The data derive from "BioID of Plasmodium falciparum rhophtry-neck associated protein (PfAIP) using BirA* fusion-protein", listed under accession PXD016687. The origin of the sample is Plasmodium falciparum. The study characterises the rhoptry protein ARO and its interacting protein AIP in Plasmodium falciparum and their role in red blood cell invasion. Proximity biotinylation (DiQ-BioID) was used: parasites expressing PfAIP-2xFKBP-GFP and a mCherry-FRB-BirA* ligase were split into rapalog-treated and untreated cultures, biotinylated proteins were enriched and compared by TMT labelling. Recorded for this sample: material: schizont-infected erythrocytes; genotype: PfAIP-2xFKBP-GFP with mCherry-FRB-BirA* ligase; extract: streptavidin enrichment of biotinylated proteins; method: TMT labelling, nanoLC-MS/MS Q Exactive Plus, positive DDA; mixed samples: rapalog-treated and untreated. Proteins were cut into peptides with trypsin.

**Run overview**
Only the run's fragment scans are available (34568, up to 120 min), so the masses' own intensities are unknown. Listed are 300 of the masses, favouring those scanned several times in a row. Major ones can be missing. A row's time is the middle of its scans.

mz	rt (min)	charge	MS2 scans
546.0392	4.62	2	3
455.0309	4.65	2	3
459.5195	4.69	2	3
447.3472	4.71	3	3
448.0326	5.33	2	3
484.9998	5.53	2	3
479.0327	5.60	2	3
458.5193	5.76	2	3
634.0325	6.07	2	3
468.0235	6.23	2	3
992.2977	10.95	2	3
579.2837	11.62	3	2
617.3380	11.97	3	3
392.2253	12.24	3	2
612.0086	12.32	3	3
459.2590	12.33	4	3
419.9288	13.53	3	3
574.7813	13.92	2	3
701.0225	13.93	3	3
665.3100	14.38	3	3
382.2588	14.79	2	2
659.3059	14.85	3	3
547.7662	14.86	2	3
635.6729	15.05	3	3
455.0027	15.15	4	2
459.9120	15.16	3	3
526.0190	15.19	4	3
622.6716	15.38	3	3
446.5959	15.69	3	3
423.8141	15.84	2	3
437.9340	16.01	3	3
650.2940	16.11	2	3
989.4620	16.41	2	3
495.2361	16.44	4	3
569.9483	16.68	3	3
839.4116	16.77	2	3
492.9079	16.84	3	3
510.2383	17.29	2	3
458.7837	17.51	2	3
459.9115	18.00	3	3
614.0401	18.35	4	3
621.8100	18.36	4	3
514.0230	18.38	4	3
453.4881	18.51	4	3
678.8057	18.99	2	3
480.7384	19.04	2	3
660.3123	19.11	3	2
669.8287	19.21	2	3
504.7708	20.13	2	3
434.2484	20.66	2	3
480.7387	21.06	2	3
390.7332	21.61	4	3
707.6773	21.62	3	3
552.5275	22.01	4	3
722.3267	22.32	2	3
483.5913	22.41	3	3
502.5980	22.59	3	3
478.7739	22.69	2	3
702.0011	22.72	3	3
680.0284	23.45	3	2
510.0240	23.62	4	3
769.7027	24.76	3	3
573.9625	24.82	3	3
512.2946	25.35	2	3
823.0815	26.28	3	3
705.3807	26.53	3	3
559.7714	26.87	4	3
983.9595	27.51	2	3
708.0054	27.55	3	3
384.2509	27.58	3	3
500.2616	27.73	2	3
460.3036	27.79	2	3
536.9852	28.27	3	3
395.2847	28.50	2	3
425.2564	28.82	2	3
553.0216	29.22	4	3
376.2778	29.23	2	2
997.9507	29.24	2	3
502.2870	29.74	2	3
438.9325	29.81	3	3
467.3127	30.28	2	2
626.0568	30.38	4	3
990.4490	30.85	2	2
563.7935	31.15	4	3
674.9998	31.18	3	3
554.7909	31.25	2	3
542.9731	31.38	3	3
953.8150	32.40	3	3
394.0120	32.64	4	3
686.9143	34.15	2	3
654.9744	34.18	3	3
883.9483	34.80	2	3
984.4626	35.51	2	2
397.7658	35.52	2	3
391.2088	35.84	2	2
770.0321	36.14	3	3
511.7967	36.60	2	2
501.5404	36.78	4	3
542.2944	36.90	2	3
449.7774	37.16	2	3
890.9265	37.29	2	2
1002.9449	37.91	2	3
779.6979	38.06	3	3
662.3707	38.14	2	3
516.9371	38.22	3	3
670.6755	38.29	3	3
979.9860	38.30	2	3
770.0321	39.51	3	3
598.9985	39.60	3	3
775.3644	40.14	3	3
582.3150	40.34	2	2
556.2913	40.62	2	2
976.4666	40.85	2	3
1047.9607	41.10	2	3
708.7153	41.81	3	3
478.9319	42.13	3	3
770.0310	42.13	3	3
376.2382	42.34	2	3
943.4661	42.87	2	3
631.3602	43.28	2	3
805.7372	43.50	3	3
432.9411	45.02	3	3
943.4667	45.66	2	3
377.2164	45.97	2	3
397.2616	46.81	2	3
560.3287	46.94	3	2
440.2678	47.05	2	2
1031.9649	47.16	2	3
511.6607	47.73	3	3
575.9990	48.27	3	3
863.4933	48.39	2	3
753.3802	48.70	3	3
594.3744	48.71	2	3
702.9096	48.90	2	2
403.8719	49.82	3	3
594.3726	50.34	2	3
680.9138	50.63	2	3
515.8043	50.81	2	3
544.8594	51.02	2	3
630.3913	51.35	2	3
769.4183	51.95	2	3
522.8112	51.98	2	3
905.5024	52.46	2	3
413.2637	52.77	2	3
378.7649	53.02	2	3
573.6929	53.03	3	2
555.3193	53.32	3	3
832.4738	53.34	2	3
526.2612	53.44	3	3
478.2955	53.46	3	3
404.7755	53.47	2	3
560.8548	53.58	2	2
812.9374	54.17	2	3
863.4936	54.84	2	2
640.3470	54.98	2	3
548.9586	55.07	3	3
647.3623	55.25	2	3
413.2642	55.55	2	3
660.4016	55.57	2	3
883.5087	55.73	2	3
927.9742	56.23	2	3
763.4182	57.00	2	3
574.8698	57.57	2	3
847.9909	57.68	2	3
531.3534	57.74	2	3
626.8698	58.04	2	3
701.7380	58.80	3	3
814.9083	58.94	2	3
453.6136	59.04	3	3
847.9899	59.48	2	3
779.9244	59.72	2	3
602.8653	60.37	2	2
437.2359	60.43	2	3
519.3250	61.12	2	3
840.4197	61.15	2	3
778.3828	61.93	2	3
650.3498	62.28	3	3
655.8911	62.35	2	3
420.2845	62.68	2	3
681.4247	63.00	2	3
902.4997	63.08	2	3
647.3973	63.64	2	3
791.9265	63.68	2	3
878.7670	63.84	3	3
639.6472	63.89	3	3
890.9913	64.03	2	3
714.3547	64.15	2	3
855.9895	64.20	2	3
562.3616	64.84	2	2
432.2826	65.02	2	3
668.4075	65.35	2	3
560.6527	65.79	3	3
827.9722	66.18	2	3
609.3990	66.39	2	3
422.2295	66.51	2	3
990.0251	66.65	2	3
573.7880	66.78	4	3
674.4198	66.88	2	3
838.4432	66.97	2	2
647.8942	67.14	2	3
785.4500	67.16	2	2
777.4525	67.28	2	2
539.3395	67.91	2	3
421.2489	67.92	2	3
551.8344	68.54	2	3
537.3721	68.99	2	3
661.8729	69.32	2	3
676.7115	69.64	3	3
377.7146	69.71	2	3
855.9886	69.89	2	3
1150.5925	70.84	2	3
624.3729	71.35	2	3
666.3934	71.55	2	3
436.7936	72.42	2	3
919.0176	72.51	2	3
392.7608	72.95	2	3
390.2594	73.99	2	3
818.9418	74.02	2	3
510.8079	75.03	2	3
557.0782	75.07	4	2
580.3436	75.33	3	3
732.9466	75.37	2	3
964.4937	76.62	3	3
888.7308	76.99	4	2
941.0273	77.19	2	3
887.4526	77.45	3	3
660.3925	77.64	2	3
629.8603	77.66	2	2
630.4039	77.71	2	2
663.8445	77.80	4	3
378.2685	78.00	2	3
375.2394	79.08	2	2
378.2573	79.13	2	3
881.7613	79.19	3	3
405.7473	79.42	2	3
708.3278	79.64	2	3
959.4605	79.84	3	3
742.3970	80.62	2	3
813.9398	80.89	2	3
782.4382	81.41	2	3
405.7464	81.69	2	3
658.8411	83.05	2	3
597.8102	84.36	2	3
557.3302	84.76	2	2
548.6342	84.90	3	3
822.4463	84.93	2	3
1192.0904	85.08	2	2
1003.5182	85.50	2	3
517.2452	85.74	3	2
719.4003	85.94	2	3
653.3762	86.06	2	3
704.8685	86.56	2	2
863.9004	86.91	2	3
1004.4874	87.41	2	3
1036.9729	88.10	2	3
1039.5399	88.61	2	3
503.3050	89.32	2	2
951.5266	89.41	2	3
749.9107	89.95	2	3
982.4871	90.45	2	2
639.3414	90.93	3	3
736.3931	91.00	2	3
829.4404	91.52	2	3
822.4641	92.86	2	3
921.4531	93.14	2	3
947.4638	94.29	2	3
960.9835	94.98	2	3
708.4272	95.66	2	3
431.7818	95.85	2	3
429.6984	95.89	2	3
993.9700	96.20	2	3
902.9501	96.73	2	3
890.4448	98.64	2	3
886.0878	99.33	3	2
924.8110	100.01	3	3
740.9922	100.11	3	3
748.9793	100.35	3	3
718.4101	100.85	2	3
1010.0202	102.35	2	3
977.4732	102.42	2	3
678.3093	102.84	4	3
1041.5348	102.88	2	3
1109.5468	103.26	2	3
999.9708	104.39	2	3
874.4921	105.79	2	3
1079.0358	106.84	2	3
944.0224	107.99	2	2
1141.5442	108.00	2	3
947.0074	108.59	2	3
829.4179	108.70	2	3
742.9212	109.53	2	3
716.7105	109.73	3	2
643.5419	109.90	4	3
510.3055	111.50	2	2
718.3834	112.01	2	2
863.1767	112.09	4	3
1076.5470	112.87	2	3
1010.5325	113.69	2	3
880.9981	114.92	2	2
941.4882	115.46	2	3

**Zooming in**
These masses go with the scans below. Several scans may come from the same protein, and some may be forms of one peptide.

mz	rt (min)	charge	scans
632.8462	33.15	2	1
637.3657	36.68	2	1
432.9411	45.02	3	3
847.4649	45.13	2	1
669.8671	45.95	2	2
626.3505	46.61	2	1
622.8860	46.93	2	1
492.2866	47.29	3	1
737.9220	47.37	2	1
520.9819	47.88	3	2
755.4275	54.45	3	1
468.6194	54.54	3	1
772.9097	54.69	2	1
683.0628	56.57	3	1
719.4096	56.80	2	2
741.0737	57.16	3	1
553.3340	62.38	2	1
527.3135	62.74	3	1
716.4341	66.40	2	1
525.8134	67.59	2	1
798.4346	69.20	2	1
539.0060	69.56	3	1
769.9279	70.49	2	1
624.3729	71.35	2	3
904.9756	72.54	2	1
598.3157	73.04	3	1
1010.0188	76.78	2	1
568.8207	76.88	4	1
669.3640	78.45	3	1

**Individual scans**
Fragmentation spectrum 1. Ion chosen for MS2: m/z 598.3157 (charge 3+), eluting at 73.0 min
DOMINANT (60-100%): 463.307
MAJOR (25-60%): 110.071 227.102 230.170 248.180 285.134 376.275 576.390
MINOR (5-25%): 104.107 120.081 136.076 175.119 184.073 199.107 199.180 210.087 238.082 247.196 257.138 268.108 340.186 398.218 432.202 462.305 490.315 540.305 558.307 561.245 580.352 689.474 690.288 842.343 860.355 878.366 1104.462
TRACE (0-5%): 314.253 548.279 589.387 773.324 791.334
Assignments: y1 376.275; y2 463.307; y3 576.390; y4 689.474; b2 285.134; b3 432.202; b4 561.245; b5 690.288; b6 791.334; b7 878.366; b9 1104.462; b6-H2O 773.324; b7-H2O 860.355; a2 257.138; internal-PE-CO 199.107; internal-PE 227.102; internal-PEL 340.186; internal-PELIS 540.305; Imm-H 110.071; Imm-F 120.081; whole tag 230.170
Interpretation: FHFEETSPELISK(+229.16)
Confidence: 0.99
Protein: Glutamate dehydrogenase (gdh, Q9NGT0)

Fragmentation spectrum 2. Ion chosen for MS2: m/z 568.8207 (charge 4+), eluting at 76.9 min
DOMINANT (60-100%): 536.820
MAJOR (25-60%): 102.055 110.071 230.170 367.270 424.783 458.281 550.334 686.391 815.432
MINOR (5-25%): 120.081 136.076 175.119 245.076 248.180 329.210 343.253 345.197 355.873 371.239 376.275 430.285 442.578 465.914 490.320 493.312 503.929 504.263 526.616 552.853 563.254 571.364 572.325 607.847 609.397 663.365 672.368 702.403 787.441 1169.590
Assignments: y1 376.275; y2 2+ 367.270; y3 2+ 424.783; y4 2+ 493.312; y4 3+ 329.210; y5 2+ 550.334; y6 2+ 607.847; y7 2+ 672.368; b1 345.197; b2 458.281; b3 571.364; b4 686.391; b5 815.432; y7-H2O 2+ 663.365; a2 430.285; a5 787.441; internal-DE 245.076; Imm-E 102.055; Imm-H 110.071; whole tag 230.170
Interpretation: (+229.16)-DIIDEIEDNHDK(+229.16)K(+229.16) with an M+1 precursor
Confidence: 0.99
Protein: Glutamate dehydrogenase (gdh, Q9NGT0)

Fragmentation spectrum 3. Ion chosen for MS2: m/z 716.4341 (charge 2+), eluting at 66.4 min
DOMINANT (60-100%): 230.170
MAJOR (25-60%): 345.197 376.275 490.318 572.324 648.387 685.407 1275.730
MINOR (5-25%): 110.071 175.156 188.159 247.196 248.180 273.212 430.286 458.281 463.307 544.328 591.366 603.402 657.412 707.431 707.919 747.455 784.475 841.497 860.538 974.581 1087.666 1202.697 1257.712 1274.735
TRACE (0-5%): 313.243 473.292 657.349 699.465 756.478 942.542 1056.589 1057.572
Assignments: y1 376.275; y2 490.318; y3 591.366; y4 648.387; y5 747.455; y6 860.538; y7 974.581; y8 1087.666; b1 345.197; b2 458.281; b3 572.324; b4 685.407; b5 784.475; b6 841.497; b7 942.542; b8 1056.589; y2-NH3 473.292; a2 430.286; a4 657.412; a5 756.478; parent-H2O 2+ 707.431; parent-NH3 2+ 707.919; whole tag 230.170
Interpretation: (+229.16)-DLNLVGTNK(+229.16)
Confidence: 0.99
Protein: AP-3 complex subunit delta, putative (PF3D7_0808100, C0H4T0)

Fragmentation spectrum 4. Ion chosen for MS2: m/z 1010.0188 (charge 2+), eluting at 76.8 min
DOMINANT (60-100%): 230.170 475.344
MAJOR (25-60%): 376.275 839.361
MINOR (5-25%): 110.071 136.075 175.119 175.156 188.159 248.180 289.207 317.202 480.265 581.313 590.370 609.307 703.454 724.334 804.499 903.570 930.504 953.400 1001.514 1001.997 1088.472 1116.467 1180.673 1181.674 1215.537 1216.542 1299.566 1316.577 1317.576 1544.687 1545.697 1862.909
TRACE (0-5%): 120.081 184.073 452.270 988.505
Assignments: y1 376.275; y2 475.344; y3 590.370; y4 703.454; y5 804.499; y6 903.570; y8 1180.673; b1 317.202; b2 480.265; b3 609.307; b4 724.334; b5 839.361; b6 953.400; b7 1116.467; b8 1215.537; b9 1316.577; b11 1544.687; b9-NH3 1299.566; a1 289.207; a2 452.270; a3 581.313; a7 1088.472; Imm-Y 136.075; whole tag 230.170; y8 isotope 1181.674; b8 isotope 1216.542; b9 isotope 1317.576
Interpretation: (+229.16)-SYEDDNYVTIDVK(+229.16)
Confidence: 0.99
Protein: Protein SIS1 (PF3D7_0213100, O96212)

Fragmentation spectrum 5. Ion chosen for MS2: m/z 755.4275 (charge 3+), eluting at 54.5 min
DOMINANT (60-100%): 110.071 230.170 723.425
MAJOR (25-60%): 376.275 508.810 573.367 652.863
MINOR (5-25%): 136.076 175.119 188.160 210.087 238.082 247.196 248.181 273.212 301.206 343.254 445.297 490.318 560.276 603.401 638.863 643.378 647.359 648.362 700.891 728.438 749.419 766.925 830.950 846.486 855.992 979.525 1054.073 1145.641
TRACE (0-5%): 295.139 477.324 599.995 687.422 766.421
Assignments: y1 376.275; y2 490.318; y3 603.401; y5 846.486; b5 2+ 508.810; b8 2+ 652.863; b10 2+ 766.421; b11 2+ 830.950; b9-NH3 2+ 700.891; parent-NH3 3+ 749.419; whole tag 230.170; b10 2+ isotope 766.925
Interpretation: (+229.16)-K(+229.16)SNLDSSNLNEINK(+229.16) with an M+1 precursor
Confidence: 0.85
Protein: Tudor staphylococcal nuclease (PF3D7_1136300, Q8II01)

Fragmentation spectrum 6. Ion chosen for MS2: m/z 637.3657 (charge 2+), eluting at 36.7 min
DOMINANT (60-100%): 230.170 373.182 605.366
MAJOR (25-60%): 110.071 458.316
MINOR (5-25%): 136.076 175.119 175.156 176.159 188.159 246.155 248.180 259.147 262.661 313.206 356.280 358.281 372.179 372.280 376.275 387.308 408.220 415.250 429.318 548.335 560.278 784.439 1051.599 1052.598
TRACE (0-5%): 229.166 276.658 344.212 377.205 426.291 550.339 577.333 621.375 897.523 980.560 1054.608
Assignments: y1 376.275; y3 550.339; y4 621.375; y5 784.439; y6 897.523; b1 377.205; b2-CH4SO 426.291; parent-CH4SO 2+ 605.366; Imm-Y 136.076; whole tag 230.170
Interpretation: (+229.16)-M(+15.99)LYASSK(+229.16)
Confidence: 0.90
Protein: Cofilin/actin-depolymerizing factor homolog 2 (PF13_0326, Q8ID92)

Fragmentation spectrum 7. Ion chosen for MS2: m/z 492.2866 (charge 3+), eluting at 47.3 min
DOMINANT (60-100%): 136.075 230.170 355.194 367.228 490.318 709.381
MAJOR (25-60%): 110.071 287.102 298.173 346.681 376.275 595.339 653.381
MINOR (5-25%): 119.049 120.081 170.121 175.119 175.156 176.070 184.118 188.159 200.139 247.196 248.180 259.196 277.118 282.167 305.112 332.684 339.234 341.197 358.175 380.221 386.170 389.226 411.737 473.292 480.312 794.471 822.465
Assignments: y1 376.275; y2 490.318; y3 653.381; b1 367.228; b1 2+ 184.118; b2 480.312; b3 595.339; b3 2+ 298.173; b4 709.381; b4 2+ 355.194; b5 822.465; b5 2+ 411.737; y2-NH3 473.292; b4-NH3 2+ 346.681; a1 339.234; a5 794.471; Imm-H 110.071; Imm-Y 136.075; whole tag 230.170
Interpretation: (+229.16)-HLDNLYNK(+229.16)
Confidence: 0.99
Protein: 3'-5' exonuclease domain-containing protein (PF3D7_0727900, Q8IBH8)

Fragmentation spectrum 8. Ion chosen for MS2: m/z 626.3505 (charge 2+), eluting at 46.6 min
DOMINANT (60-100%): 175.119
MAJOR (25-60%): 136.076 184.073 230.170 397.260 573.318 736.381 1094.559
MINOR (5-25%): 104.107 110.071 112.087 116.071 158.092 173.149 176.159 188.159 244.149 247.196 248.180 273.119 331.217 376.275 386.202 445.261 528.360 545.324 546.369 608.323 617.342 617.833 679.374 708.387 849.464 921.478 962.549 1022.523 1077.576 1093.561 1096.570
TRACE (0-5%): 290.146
Assignments: y1 175.119; y2 290.146; y5 679.374; y7 921.478; b1 331.217; b2 445.261; b3 573.318; b4 736.381; b5 849.464; b6 962.549; b7 1077.576; y1-NH3 158.092; y2-NH3 273.119; y3-NH3 386.202; a3 545.324; a4 708.387; parent-H2O 2+ 617.342; parent-NH3 2+ 617.833; Imm-R-NH3 112.087; Imm-Y 136.076; whole tag 230.170
Interpretation: (+229.16)-TNQYLLDR
Confidence: 0.99
Protein: Bifunctional ligase/repressor BirA (birA, P06709, Escherichia coli), a common contaminant

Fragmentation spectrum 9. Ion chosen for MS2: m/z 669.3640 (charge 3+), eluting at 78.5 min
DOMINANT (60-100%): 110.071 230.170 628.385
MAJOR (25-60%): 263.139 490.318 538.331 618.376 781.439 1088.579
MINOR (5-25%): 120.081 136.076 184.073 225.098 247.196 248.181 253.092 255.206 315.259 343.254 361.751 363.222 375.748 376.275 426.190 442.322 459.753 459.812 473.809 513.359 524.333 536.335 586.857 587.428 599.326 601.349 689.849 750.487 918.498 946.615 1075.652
Assignments: y1 376.275; y2 490.318; y3 618.376; y4 781.439; y5 918.498; y5 2+ 459.753; y9 2+ 689.849; b1 343.254; b2 442.322; b3 513.359; b4 628.385; b8 1088.579; y3-NH3 601.349; a1 315.259; internal-DH-CO 225.098; internal-DH 253.092; Imm-H 110.071; Imm-F 120.081; Imm-Y 136.076; whole tag 230.170
Interpretation: (+229.16)-LVADPFTDHYQNK(+229.16)
Confidence: 0.99
Protein: RNA-binding protein musashi, putative (PF3D7_0916700, Q8I2Y5)

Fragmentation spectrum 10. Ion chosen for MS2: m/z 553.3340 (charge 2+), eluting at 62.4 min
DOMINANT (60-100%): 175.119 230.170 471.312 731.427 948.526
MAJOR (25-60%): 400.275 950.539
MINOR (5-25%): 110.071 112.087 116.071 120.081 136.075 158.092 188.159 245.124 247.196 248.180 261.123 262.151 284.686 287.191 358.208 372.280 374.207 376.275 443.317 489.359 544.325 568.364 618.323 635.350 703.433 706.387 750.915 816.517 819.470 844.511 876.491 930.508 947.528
Assignments: y1 175.119; y2 262.151; y5 635.350; y6 706.387; y7 819.470; b1 287.191; b2 400.275; b3 471.312; b4 568.364; b5 731.427; b6 844.511; y1-NH3 158.092; y2-NH3 245.124; y3-NH3 358.208; y5-NH3 618.323; a2 372.280; a3 443.317; a5 703.433; a6 816.517; parent-H2O 2+ 544.325; internal-PY 261.123; internal-PYL 374.207; Imm-R-NH3 112.087; Imm-Y 136.075; whole tag 230.170
Interpretation: (+229.16)-GLAPYLSR
Confidence: 0.99
Protein: Bifunctional ligase/repressor BirA (birA, P06709, Escherichia coli), a common contaminant

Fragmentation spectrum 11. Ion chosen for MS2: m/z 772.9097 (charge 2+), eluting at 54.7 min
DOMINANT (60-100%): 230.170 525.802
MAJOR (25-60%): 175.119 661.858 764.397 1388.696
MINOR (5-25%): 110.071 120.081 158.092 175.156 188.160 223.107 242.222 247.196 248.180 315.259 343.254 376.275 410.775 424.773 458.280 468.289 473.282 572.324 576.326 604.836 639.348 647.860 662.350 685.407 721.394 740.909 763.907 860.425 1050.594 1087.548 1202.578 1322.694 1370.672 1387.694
Assignments: y1 175.119; y4 473.282; y8 860.425; y10 1087.548; y11 1202.578; b1 343.254; b2 458.280; b3 572.324; b4 685.407; y1-NH3 158.092; a1 315.259; parent-H2O 2+ 763.907; parent-NH3 2+ 764.397; whole tag 230.170
Interpretation: (+229.16)-IN(+0.98)NISGNENALR
Confidence: 0.90
Protein: Tudor staphylococcal nuclease (PF3D7_1136300, Q8II01)

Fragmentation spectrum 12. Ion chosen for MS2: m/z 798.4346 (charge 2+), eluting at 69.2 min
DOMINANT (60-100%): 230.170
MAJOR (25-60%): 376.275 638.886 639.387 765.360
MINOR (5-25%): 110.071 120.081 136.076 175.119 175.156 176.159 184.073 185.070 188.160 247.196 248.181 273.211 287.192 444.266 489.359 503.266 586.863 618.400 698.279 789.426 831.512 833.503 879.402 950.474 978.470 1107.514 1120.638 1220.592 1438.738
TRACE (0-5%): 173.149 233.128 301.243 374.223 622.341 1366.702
Assignments: y1 376.275; y2 489.359; y3 618.400; y5 831.512; b1 287.192; b2 374.223; b3 503.266; b5 765.360; b6 879.402; b7 978.470; b8 1107.514; b9 1220.592; a7 950.474; parent-H2O 2+ 789.426; Imm-F 120.081; whole tag 230.170
Interpretation: (+229.16)-GSEFDNVELK(+229.16)
Confidence: 0.99
Protein: Plasmepsin III (PMIII, Q8IM15)

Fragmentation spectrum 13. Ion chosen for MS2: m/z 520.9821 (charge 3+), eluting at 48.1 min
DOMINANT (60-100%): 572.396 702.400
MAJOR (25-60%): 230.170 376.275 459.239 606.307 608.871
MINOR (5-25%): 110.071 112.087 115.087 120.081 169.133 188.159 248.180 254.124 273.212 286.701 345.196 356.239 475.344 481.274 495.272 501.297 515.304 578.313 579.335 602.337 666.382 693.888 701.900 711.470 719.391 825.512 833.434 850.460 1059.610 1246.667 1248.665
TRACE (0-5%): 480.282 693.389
Assignments: y1 376.275; y2 475.344; y3 572.396; y3 2+ 286.701; y8 2+ 608.871; b1 345.196; b2 459.239; b3 606.307; b4 719.391; b5 833.434; b6 2+ 495.272; y4-NH3 711.470; y4-NH3 2+ 356.239; y5-NH3 825.512; a3 578.313; parent-NH3 3+ 515.304; Imm-R-NH3 112.087; Imm-F 120.081; whole tag 230.170
Interpretation: (+229.16)-DNFINRPVK(+229.16)
Confidence: 0.99
Protein: Bifunctional ligase/repressor BirA (birA, P06709, Escherichia coli), a common contaminant

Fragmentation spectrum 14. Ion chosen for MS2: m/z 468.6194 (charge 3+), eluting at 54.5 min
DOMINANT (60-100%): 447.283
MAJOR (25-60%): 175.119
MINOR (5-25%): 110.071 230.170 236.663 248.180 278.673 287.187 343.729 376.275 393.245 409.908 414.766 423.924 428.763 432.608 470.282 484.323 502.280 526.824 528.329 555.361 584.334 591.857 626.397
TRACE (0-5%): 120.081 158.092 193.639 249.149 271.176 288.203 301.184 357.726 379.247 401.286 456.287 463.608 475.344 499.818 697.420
Assignments: y1 175.119; y2 288.203; y3 401.286; b1 2+ 193.639; b3 2+ 301.184; b4 2+ 357.726; b5 2+ 393.245; b6 2+ 428.763; b7 2+ 502.280; y1-NH3 158.092; y2-NH3 271.176; y4-CH4SO 484.323; y5-CH4SO 555.361; y6-CH4SO 626.397; b3-NH3 584.334; b4-NH3 697.420; parent-CH4SO 3+ 447.283; whole tag 230.170
Interpretation: (+229.16)-RNTLAAM(+15.99)LIR
Confidence: 0.99
Protein: Bifunctional ligase/repressor BirA (birA, P06709, Escherichia coli), a common contaminant

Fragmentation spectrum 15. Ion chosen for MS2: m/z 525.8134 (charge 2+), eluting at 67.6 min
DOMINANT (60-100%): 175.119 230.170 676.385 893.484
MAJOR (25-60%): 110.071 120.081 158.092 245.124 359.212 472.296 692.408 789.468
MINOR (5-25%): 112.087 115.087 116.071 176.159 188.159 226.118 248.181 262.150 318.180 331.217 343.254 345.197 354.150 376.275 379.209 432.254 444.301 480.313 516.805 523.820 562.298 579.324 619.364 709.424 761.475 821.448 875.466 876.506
Assignments: y1 175.119; y2 262.150; y4 432.254; y5 579.324; y6 692.408; b1 359.212; b2 472.296; b3 619.364; b4 676.385; b5 789.468; b6 876.506; y1-NH3 158.092; y2-NH3 245.124; y5-NH3 562.298; a1 331.217; a2 444.301; a5 761.475; parent-H2O 2+ 516.805; internal-IFG 318.180; Imm-R-NH3 112.087; Imm-F 120.081; whole tag 230.170
Interpretation: (+229.16)-EIFGISR
Confidence: 0.98
Protein: Bifunctional ligase/repressor BirA (birA, P06709, Escherichia coli), a common contaminant

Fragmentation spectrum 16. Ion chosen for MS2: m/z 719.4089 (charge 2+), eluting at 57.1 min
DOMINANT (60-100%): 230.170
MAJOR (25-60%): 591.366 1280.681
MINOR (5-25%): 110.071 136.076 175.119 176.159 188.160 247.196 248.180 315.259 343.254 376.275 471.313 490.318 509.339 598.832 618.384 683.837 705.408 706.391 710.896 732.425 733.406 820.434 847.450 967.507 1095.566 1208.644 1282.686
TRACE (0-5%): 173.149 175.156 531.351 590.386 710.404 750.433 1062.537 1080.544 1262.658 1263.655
Assignments: y1 376.275; y2 490.318; y3 591.366; y4 706.391; y5 820.434; y6 967.507; y7 1095.566; b1 343.254; b2 471.313; b3 618.384; b4 732.425; b5 847.450; b7 1062.537; a1 315.259; a3 590.386; parent-H2O 2+ 710.404; parent-NH3 2+ 710.896; whole tag 230.170
Interpretation: (+229.16)-LQFNN(+0.98)TNK(+229.16)
Confidence: 0.90
Alternative assignments: (+229.16)-LQFN(+0.98)NTNK(+229.16) (0.10)
Too few site-determining ions to place the modification firmly.
Protein: Rhoptry associated membrane antigen (RAMA, Q6VVE5)

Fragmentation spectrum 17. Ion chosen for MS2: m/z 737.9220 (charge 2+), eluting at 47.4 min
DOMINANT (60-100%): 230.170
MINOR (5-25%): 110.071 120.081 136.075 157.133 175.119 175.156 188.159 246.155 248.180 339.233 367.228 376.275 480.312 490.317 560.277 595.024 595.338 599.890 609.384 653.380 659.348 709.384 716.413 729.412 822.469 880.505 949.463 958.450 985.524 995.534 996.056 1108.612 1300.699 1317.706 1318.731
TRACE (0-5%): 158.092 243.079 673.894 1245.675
Same neutral mass as scan 7, in a different charge state and at about the same time. The peaks in common include scan 7's b1, b2, b3, b4, b5, y1, y2 and y3.
Assignments: y1 376.275; y2 490.317; y3 653.380; y5 880.505; y6 995.534; y7 1108.612; b1 367.228; b2 480.312; b3 595.338; b4 709.384; b5 822.469; b6 985.524; a1 339.233; parent-NH3 2+ 729.412; Imm-H 110.071; Imm-Y 136.075; whole tag 230.170
Interpretation: (+229.16)-HLDNLYNK(+229.16)
Confidence: 0.99
Protein: 3'-5' exonuclease domain-containing protein (PF3D7_0727900, Q8IBH8)

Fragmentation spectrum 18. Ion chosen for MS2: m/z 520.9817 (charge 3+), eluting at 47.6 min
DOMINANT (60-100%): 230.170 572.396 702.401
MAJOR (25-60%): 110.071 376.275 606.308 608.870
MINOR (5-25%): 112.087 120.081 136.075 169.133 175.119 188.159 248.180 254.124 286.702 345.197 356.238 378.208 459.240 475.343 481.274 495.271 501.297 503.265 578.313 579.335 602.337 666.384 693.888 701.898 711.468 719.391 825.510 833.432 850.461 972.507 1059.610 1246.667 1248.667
The same precursor as scan 13. Recurring here: scan 13's b4, b5, b6 2+, y1, y2, y3, y3 2+ and y8 2+.
Assignments: y1 376.275; y2 475.343; y3 572.396; y3 2+ 286.702; y8 2+ 608.870; b1 345.197; b2 459.240; b3 606.308; b4 719.391; b5 833.432; b6 2+ 495.271; y4-NH3 711.468; y4-NH3 2+ 356.238; y5-NH3 825.510; b6-NH3 972.507; a3 578.313; Imm-R-NH3 112.087; Imm-F 120.081; whole tag 230.170
Interpretation: (+229.16)-DNFINRPVK(+229.16)
Confidence: 0.99
Protein: Bifunctional ligase/repressor BirA (birA, P06709, Escherichia coli), a common contaminant

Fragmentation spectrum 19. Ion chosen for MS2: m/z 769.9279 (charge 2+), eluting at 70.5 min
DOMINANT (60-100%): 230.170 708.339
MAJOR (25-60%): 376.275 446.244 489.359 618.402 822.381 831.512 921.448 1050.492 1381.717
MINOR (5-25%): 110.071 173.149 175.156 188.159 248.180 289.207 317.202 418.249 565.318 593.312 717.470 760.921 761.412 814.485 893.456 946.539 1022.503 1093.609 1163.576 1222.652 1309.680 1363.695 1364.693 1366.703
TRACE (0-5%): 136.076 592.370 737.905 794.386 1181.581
Relative to scan 12, the neutral mass is about 57.01 Da lighter. Recurring here: that scan's y1, y2, y3 and y5. Moved by the same mass: that scan's b2 to 317.202 (b1 here), b3 to 446.244 (b2 here), b5 to 708.339 (b4 here), b6 to 822.381 (b5 here), b7 to 921.448 (b6 here).
Assignments: y1 376.275; y2 489.359; y3 618.402; y4 717.470; y5 831.512; y6 946.539; y7 1093.609; y8 1222.652; b1 317.202; b2 446.244; b3 593.312; b4 708.339; b5 822.381; b6 921.448; b7 1050.492; b8 1163.576; y5-NH3 814.485; a1 289.207; a2 418.249; a3 565.318; a5 794.386; a6 893.456; a7 1022.503; parent-H2O 2+ 760.921; parent-NH3 2+ 761.412; whole tag 230.170
Interpretation: (+229.16)-SEFDNVELK(+229.16)
Confidence: 0.99
Protein: Plasmepsin III (PMIII, Q8IM15)

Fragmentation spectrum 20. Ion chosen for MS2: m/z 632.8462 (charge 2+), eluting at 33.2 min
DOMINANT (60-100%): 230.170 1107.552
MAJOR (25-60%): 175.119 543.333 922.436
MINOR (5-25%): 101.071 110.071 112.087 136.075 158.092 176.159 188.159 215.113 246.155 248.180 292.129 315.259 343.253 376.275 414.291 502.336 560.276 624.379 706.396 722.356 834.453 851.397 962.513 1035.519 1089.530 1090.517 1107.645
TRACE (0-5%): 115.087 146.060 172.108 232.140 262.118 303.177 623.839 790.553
Assignments: y1 175.119; y2 232.140; y3 303.177; y6 722.356; y7 851.397; y8 922.436; b1 343.253; b2 414.291; b3 543.333; b4 706.396; b5 834.453; b6 962.513; y1-NH3 158.092; y2-NH3 215.113; a1 315.259; parent-H2O 2+ 623.839; internal-YQ 292.129; Imm-Q 101.071; Imm-R-NH3 112.087; Imm-Y 136.075; whole tag 230.170
Interpretation: (+229.16)-IAEYQQAGR
Confidence: 0.99
Protein: Bifunctional ligase/repressor BirA (birA, P06709, Escherichia coli), a common contaminant

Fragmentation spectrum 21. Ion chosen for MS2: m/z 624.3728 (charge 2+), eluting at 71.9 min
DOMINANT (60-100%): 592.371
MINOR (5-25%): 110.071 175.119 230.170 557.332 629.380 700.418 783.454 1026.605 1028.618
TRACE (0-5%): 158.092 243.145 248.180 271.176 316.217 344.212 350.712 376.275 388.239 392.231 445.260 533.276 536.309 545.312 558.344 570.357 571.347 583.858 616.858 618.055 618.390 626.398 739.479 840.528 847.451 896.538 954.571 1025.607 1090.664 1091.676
Assignments: y1 175.119; b1 344.212; b2 445.260; b3 558.344; b4 629.380; b5 700.418; b6 847.451; y1-NH3 158.092; y2-NH3 271.176; y6-CH4SO 626.398; y7-CH4SO 739.479; y8-CH4SO 840.528; b6-CH4SO 783.454; b7-CH4SO 896.538; a1 316.217; parent-CH4SO 2+ 592.371; whole tag 230.170
Interpretation: (+229.16)-NTLAAM(+15.99)LIR
Confidence: 0.99
Protein: Bifunctional ligase/repressor BirA (birA, P06709, Escherichia coli), a common contaminant

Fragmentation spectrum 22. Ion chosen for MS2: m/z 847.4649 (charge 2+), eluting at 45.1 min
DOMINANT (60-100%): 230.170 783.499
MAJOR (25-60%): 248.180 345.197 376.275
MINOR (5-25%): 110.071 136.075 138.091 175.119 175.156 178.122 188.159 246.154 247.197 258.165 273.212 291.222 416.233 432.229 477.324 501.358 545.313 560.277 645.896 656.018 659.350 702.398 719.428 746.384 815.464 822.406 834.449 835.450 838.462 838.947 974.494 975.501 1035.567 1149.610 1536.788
Assignments: y1 376.275; y2 477.324; y4 719.428; y5 834.449; b1 345.197; b2 432.229; b3 545.313; b4 659.350; b5 746.384; b7 974.494; y4-NH3 702.398; whole tag 230.170; y5 isotope 835.450; b7 isotope 975.501
Interpretation: (+229.16)-DSINSIDQNTK(+229.16) with an M+1 precursor
Confidence: 0.99
Protein: AP-3 complex subunit delta, putative (PF3D7_0808100, C0H4T0)

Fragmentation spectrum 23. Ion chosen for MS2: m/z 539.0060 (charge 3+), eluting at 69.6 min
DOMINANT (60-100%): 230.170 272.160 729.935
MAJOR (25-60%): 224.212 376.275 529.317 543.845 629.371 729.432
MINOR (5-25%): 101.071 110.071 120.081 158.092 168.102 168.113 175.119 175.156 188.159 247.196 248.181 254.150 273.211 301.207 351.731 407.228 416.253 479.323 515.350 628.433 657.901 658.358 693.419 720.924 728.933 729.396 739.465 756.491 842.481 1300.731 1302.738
Assignments: y1 376.275; y6 2+ 479.323; y7 2+ 543.845; y9 2+ 657.901; b1 301.207; b3 529.317; b4 658.358; b5 729.396; b6 842.481; y2-NH3 515.350; y3-NH3 628.433; y4-NH3 756.491; a1 273.211; Imm-Q 101.071; whole tag 230.170
Interpretation: (+229.16)-ALDEAIQLRK(+229.16)
Confidence: 0.99
Protein: Tudor staphylococcal nuclease (PF3D7_1136300, Q8II01)

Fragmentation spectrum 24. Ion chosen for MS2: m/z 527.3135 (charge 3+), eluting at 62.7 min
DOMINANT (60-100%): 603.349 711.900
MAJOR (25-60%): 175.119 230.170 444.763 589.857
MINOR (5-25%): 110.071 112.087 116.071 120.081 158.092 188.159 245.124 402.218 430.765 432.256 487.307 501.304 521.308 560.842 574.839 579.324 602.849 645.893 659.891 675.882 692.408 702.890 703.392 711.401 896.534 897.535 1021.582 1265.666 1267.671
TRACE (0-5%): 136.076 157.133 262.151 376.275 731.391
Against scan 15, the neutral mass is about 529.31 Da heavier. Shared peaks include scan 15's y1, y2, y4, y5 and y6.
Assignments: y1 175.119; y2 262.151; y4 432.256; y5 579.324; y6 692.408; y8 2+ 589.857; b2 402.218; b4 2+ 444.763; b5 2+ 501.304; b6 2+ 574.839; b7 2+ 603.349; b8 2+ 659.891; y1-NH3 158.092; y2-NH3 245.124; parent-H2O 3+ 521.308; internal-K(+229.16)E 487.307; Imm-R-NH3 112.087; Imm-F 120.081; whole tag 230.170
Interpretation: (+229.16)-GDK(+229.16)EIFGISR
Confidence: 0.99
Protein: Bifunctional ligase/repressor BirA (birA, P06709, Escherichia coli), a common contaminant

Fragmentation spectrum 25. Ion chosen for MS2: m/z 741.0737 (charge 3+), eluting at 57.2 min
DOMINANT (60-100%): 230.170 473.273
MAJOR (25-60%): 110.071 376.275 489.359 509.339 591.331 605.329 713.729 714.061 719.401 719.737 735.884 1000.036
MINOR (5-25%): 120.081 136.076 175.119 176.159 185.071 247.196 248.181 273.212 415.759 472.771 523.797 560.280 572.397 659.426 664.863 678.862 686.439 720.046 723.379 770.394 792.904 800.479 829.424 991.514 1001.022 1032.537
Assignments: y1 376.275; y2 489.359; b3 2+ 415.759; b4 2+ 473.273; b5 2+ 523.797; b6 2+ 605.329; b7 2+ 678.862; b8 2+ 735.884; b9 2+ 792.904; y3-CH4SO 572.397; y4-CH4SO 686.439; y5-CH4SO 800.479; parent-CH4SO 3+ 719.401; Imm-F 120.081; Imm-Y 136.076; whole tag 230.170; parent-CH4SO 3+ isotope 719.737
Interpretation: (+229.16)-NK(+229.16)EDTYFNNM(+15.99)IK(+229.16) with an M+1 precursor
Confidence: 0.99
Protein: Reticulocyte-binding protein homolog 1 (RH1, P86148)

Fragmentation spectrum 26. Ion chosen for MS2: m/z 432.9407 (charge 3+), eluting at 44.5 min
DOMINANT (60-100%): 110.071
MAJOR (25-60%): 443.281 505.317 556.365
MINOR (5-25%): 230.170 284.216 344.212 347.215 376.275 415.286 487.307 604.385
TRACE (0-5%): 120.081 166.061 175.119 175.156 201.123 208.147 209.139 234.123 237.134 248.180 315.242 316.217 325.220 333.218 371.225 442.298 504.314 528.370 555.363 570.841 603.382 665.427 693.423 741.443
Assignments: y1 376.275; y2 505.317; y3 604.385; y4 741.443; y4 2+ 371.225; b1 344.212; b2 443.281; b3 556.365; b4 693.423; b4 2+ 347.215; y2-H2O 487.307; a1 316.217; a2 415.286; a3 528.370; a4 665.427; internal-HV-CO 209.139; internal-HV 237.134; Imm-H 110.071; whole tag 230.170
Interpretation: (+229.16)-NVLHVEK(+229.16)
Confidence: 0.99
Protein: 40S ribosomal protein S11, putative (PF3D7_0317600, O77381)

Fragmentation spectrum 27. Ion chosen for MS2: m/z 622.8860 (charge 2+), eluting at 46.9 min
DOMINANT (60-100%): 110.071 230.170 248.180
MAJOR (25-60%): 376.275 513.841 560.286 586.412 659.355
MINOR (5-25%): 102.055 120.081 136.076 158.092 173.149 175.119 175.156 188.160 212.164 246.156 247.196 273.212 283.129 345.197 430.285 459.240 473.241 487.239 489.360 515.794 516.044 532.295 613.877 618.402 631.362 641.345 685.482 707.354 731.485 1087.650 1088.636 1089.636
Assignments: y1 376.275; y2 489.360; y3 586.412; y4 685.482; b1 345.197; b2 459.240; b3 560.286; b4 659.355; b4-H2O 641.345; a3 532.295; a4 631.362; parent-H2O 2+ 613.877; whole tag 230.170
Interpretation: (+229.16)-DNTVPLK(+229.16)
Confidence: 0.99
Protein: Bifunctional ligase/repressor BirA (birA, P06709, Escherichia coli), a common contaminant

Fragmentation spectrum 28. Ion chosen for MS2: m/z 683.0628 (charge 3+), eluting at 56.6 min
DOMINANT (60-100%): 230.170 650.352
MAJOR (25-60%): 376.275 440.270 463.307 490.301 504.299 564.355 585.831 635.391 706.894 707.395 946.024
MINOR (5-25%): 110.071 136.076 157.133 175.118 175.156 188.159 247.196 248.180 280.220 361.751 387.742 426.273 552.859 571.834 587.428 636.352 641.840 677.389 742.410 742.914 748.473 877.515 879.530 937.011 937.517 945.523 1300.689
Assignments: y1 376.275; y2 463.307; y3 564.355; y4 635.391; y5 748.473; y6 877.515; b1 587.428; b3 879.530; b3 2+ 440.270; b4 2+ 504.299; b5 2+ 585.831; b6 2+ 650.352; b7 2+ 706.894; b8 2+ 742.410; b6-NH3 2+ 641.840; parent-NH3 3+ 677.389; Imm-Y 136.076; whole tag 230.170; b7 2+ isotope 707.395; b8 2+ isotope 742.914
Interpretation: (+229.16)-K(+229.16)YEQYELATSK(+229.16)
Confidence: 0.99
Protein: Protein arginine N-methyltransferase (PF3D7_1361000, Q8ID96)

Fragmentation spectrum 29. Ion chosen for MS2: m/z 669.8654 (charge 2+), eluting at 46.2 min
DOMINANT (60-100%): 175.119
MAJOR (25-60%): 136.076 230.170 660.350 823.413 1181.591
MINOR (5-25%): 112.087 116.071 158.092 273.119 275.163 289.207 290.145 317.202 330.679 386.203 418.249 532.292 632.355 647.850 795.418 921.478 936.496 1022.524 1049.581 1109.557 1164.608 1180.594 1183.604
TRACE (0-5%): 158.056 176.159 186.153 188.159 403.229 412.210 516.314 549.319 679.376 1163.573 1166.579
Relative to scan 8, the neutral mass is about 87.03 Da heavier. Recurring here: that scan's y1, y2, y5 and y7. Moved by the same mass: that scan's b1 to 418.249 (b2 here), b2 to 532.292 (b3 here), b3 to 660.350 (b4 here), b4 to 823.413 (b5 here), b5 to 936.496 (b6 here).
Assignments: y1 175.119; y2 290.145; y3 403.229; y4 516.314; y5 679.376; y7 921.478; y8 1022.524; b1 317.202; b2 418.249; b3 532.292; b4 660.350; b5 823.413; b6 936.496; b7 1049.581; b8 1164.608; y1-NH3 158.092; y2-NH3 273.119; y3-NH3 386.203; a1 289.207; a4 632.355; a5 795.418; Imm-R-NH3 112.087; Imm-Y 136.076; whole tag 230.170
Interpretation: (+229.16)-STNQYLLDR
Confidence: 0.99
Protein: Bifunctional ligase/repressor BirA (birA, P06709, Escherichia coli), a common contaminant

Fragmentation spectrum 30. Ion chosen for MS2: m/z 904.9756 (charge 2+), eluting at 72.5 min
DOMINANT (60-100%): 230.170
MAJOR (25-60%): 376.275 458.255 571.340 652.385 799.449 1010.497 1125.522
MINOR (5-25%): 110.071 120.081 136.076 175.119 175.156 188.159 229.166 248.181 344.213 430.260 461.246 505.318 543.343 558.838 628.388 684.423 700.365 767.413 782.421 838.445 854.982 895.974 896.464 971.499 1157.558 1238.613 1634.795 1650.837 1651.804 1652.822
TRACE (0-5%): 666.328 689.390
Assignments: y1 376.275; y2 505.318; y3 652.385; y4 767.413; y5 838.445; y7 1010.497; y8 1125.522; y9 1238.613; b1 344.213; b2 458.255; b3 571.340; b4 684.423; b5 799.449; b7 971.499; b9 1157.558; b5-NH3 782.421; a2 430.260; a3 543.343; parent-H2O 2+ 895.974; parent-NH3 2+ 896.464; Imm-F 120.081; whole tag 230.170
Interpretation: (+229.16)-NNILN(+0.98)GDADFEK(+229.16)
Confidence: 0.99
Protein: Tudor staphylococcal nuclease (PF3D7_1136300, Q8II01)

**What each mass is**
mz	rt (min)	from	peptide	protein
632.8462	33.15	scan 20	(+229.16)-IAEYQQAGR	birA of Escherichia coli, a contaminant
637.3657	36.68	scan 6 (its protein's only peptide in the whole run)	(+229.16)-M(+15.99)LYASSK(+229.16)	PF13_0326 (rests on one peptide)
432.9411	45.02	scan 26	(+229.16)-NVLHVEK(+229.16)	40S ribosomal protein S11, putative (O77381)
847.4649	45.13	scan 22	(+229.16)-DSINSIDQNTK(+229.16) with an M+1 precursor	AP-3 complex subunit delta, putative (C0H4T0)
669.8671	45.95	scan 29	(+229.16)-STNQYLLDR	birA of Escherichia coli, a contaminant
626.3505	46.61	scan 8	(+229.16)-TNQYLLDR	birA of Escherichia coli, a contaminant
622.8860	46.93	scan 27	(+229.16)-DNTVPLK(+229.16)	birA of Escherichia coli, a contaminant
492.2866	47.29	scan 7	(+229.16)-HLDNLYNK(+229.16)	3'-5' exonuclease domain-containing protein (Q8IBH8)
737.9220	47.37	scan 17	(+229.16)-HLDNLYNK(+229.16)	3'-5' exonuclease domain-containing protein (Q8IBH8)
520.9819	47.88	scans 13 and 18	(+229.16)-DNFINRPVK(+229.16)	birA of Escherichia coli, a contaminant
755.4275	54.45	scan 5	(+229.16)-K(+229.16)SNLDSSNLNEINK(+229.16) with an M+1 precursor	Tudor staphylococcal nuclease (Q8II01)
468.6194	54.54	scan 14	(+229.16)-RNTLAAM(+15.99)LIR	birA of Escherichia coli, a contaminant
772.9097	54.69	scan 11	(+229.16)-IN(+0.98)NISGNENALR	Tudor staphylococcal nuclease (Q8II01)
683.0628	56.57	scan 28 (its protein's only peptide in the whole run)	(+229.16)-K(+229.16)YEQYELATSK(+229.16)	Protein arginine N-methyltransferase (Q8ID96) (rests on one peptide)
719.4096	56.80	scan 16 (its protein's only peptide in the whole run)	(+229.16)-LQFNN(+0.98)TNK(+229.16) (site uncertain)	RAMA (rests on one peptide)
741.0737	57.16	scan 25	(+229.16)-NK(+229.16)EDTYFNNM(+15.99)IK(+229.16) with an M+1 precursor	RH1
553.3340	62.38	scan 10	(+229.16)-GLAPYLSR	birA of Escherichia coli, a contaminant
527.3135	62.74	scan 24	(+229.16)-GDK(+229.16)EIFGISR	birA of Escherichia coli, a contaminant
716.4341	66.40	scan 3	(+229.16)-DLNLVGTNK(+229.16)	AP-3 complex subunit delta, putative (C0H4T0)
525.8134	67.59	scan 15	(+229.16)-EIFGISR	birA of Escherichia coli, a contaminant
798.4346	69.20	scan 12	(+229.16)-GSEFDNVELK(+229.16)	PMIII
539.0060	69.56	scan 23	(+229.16)-ALDEAIQLRK(+229.16)	Tudor staphylococcal nuclease (Q8II01)
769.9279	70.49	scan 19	(+229.16)-SEFDNVELK(+229.16)	PMIII
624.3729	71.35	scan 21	(+229.16)-NTLAAM(+15.99)LIR	birA of Escherichia coli, a contaminant
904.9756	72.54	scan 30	(+229.16)-NNILN(+0.98)GDADFEK(+229.16)	Tudor staphylococcal nuclease (Q8II01)
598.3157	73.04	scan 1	FHFEETSPELISK(+229.16)	gdh
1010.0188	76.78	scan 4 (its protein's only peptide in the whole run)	(+229.16)-SYEDDNYVTIDVK(+229.16)	Protein SIS1 (O96212) (rests on one peptide)
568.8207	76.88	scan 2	(+229.16)-DIIDEIEDNHDK(+229.16)K(+229.16) with an M+1 precursor	gdh
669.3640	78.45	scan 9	(+229.16)-LVADPFTDHYQNK(+229.16)	RNA-binding protein musashi, putative (Q8I2Y5)

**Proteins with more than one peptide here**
- Scans 1 and 2: 2 peptides of Glutamate dehydrogenase (gdh, Q9NGT0). These scans cover residues 70-82 and 516-528 of its 1378 residues.
- Scans 3 and 22: 2 peptides of AP-3 complex subunit delta, putative (PF3D7_0808100, C0H4T0). These scans cover residues 122-132 and 389-397 of its 1609 residues.
- Scans 5, 11, 23 and 30: 4 peptides of Tudor staphylococcal nuclease (PF3D7_1136300, Q8II01). These scans cover residues 382-391, 660-671, 748-759 and 911-924 of its 1098 residues.
- Scans 8, 10, 13, 14, 15, 18, 20, 21, 24, 27 and 29: 10 peptides of Bifunctional ligase/repressor BirA (birA, P06709, Escherichia coli), a common contaminant. These scans cover residues 3-9, 89-97, 108-116, 235-244, 257-264, 269-277 and 281-290 of its 321 residues.
- Scans 12 and 19: 2 peptides of Plasmepsin III (PMIII, Q8IM15). These scans cover residues 123-132 of its 451 residues.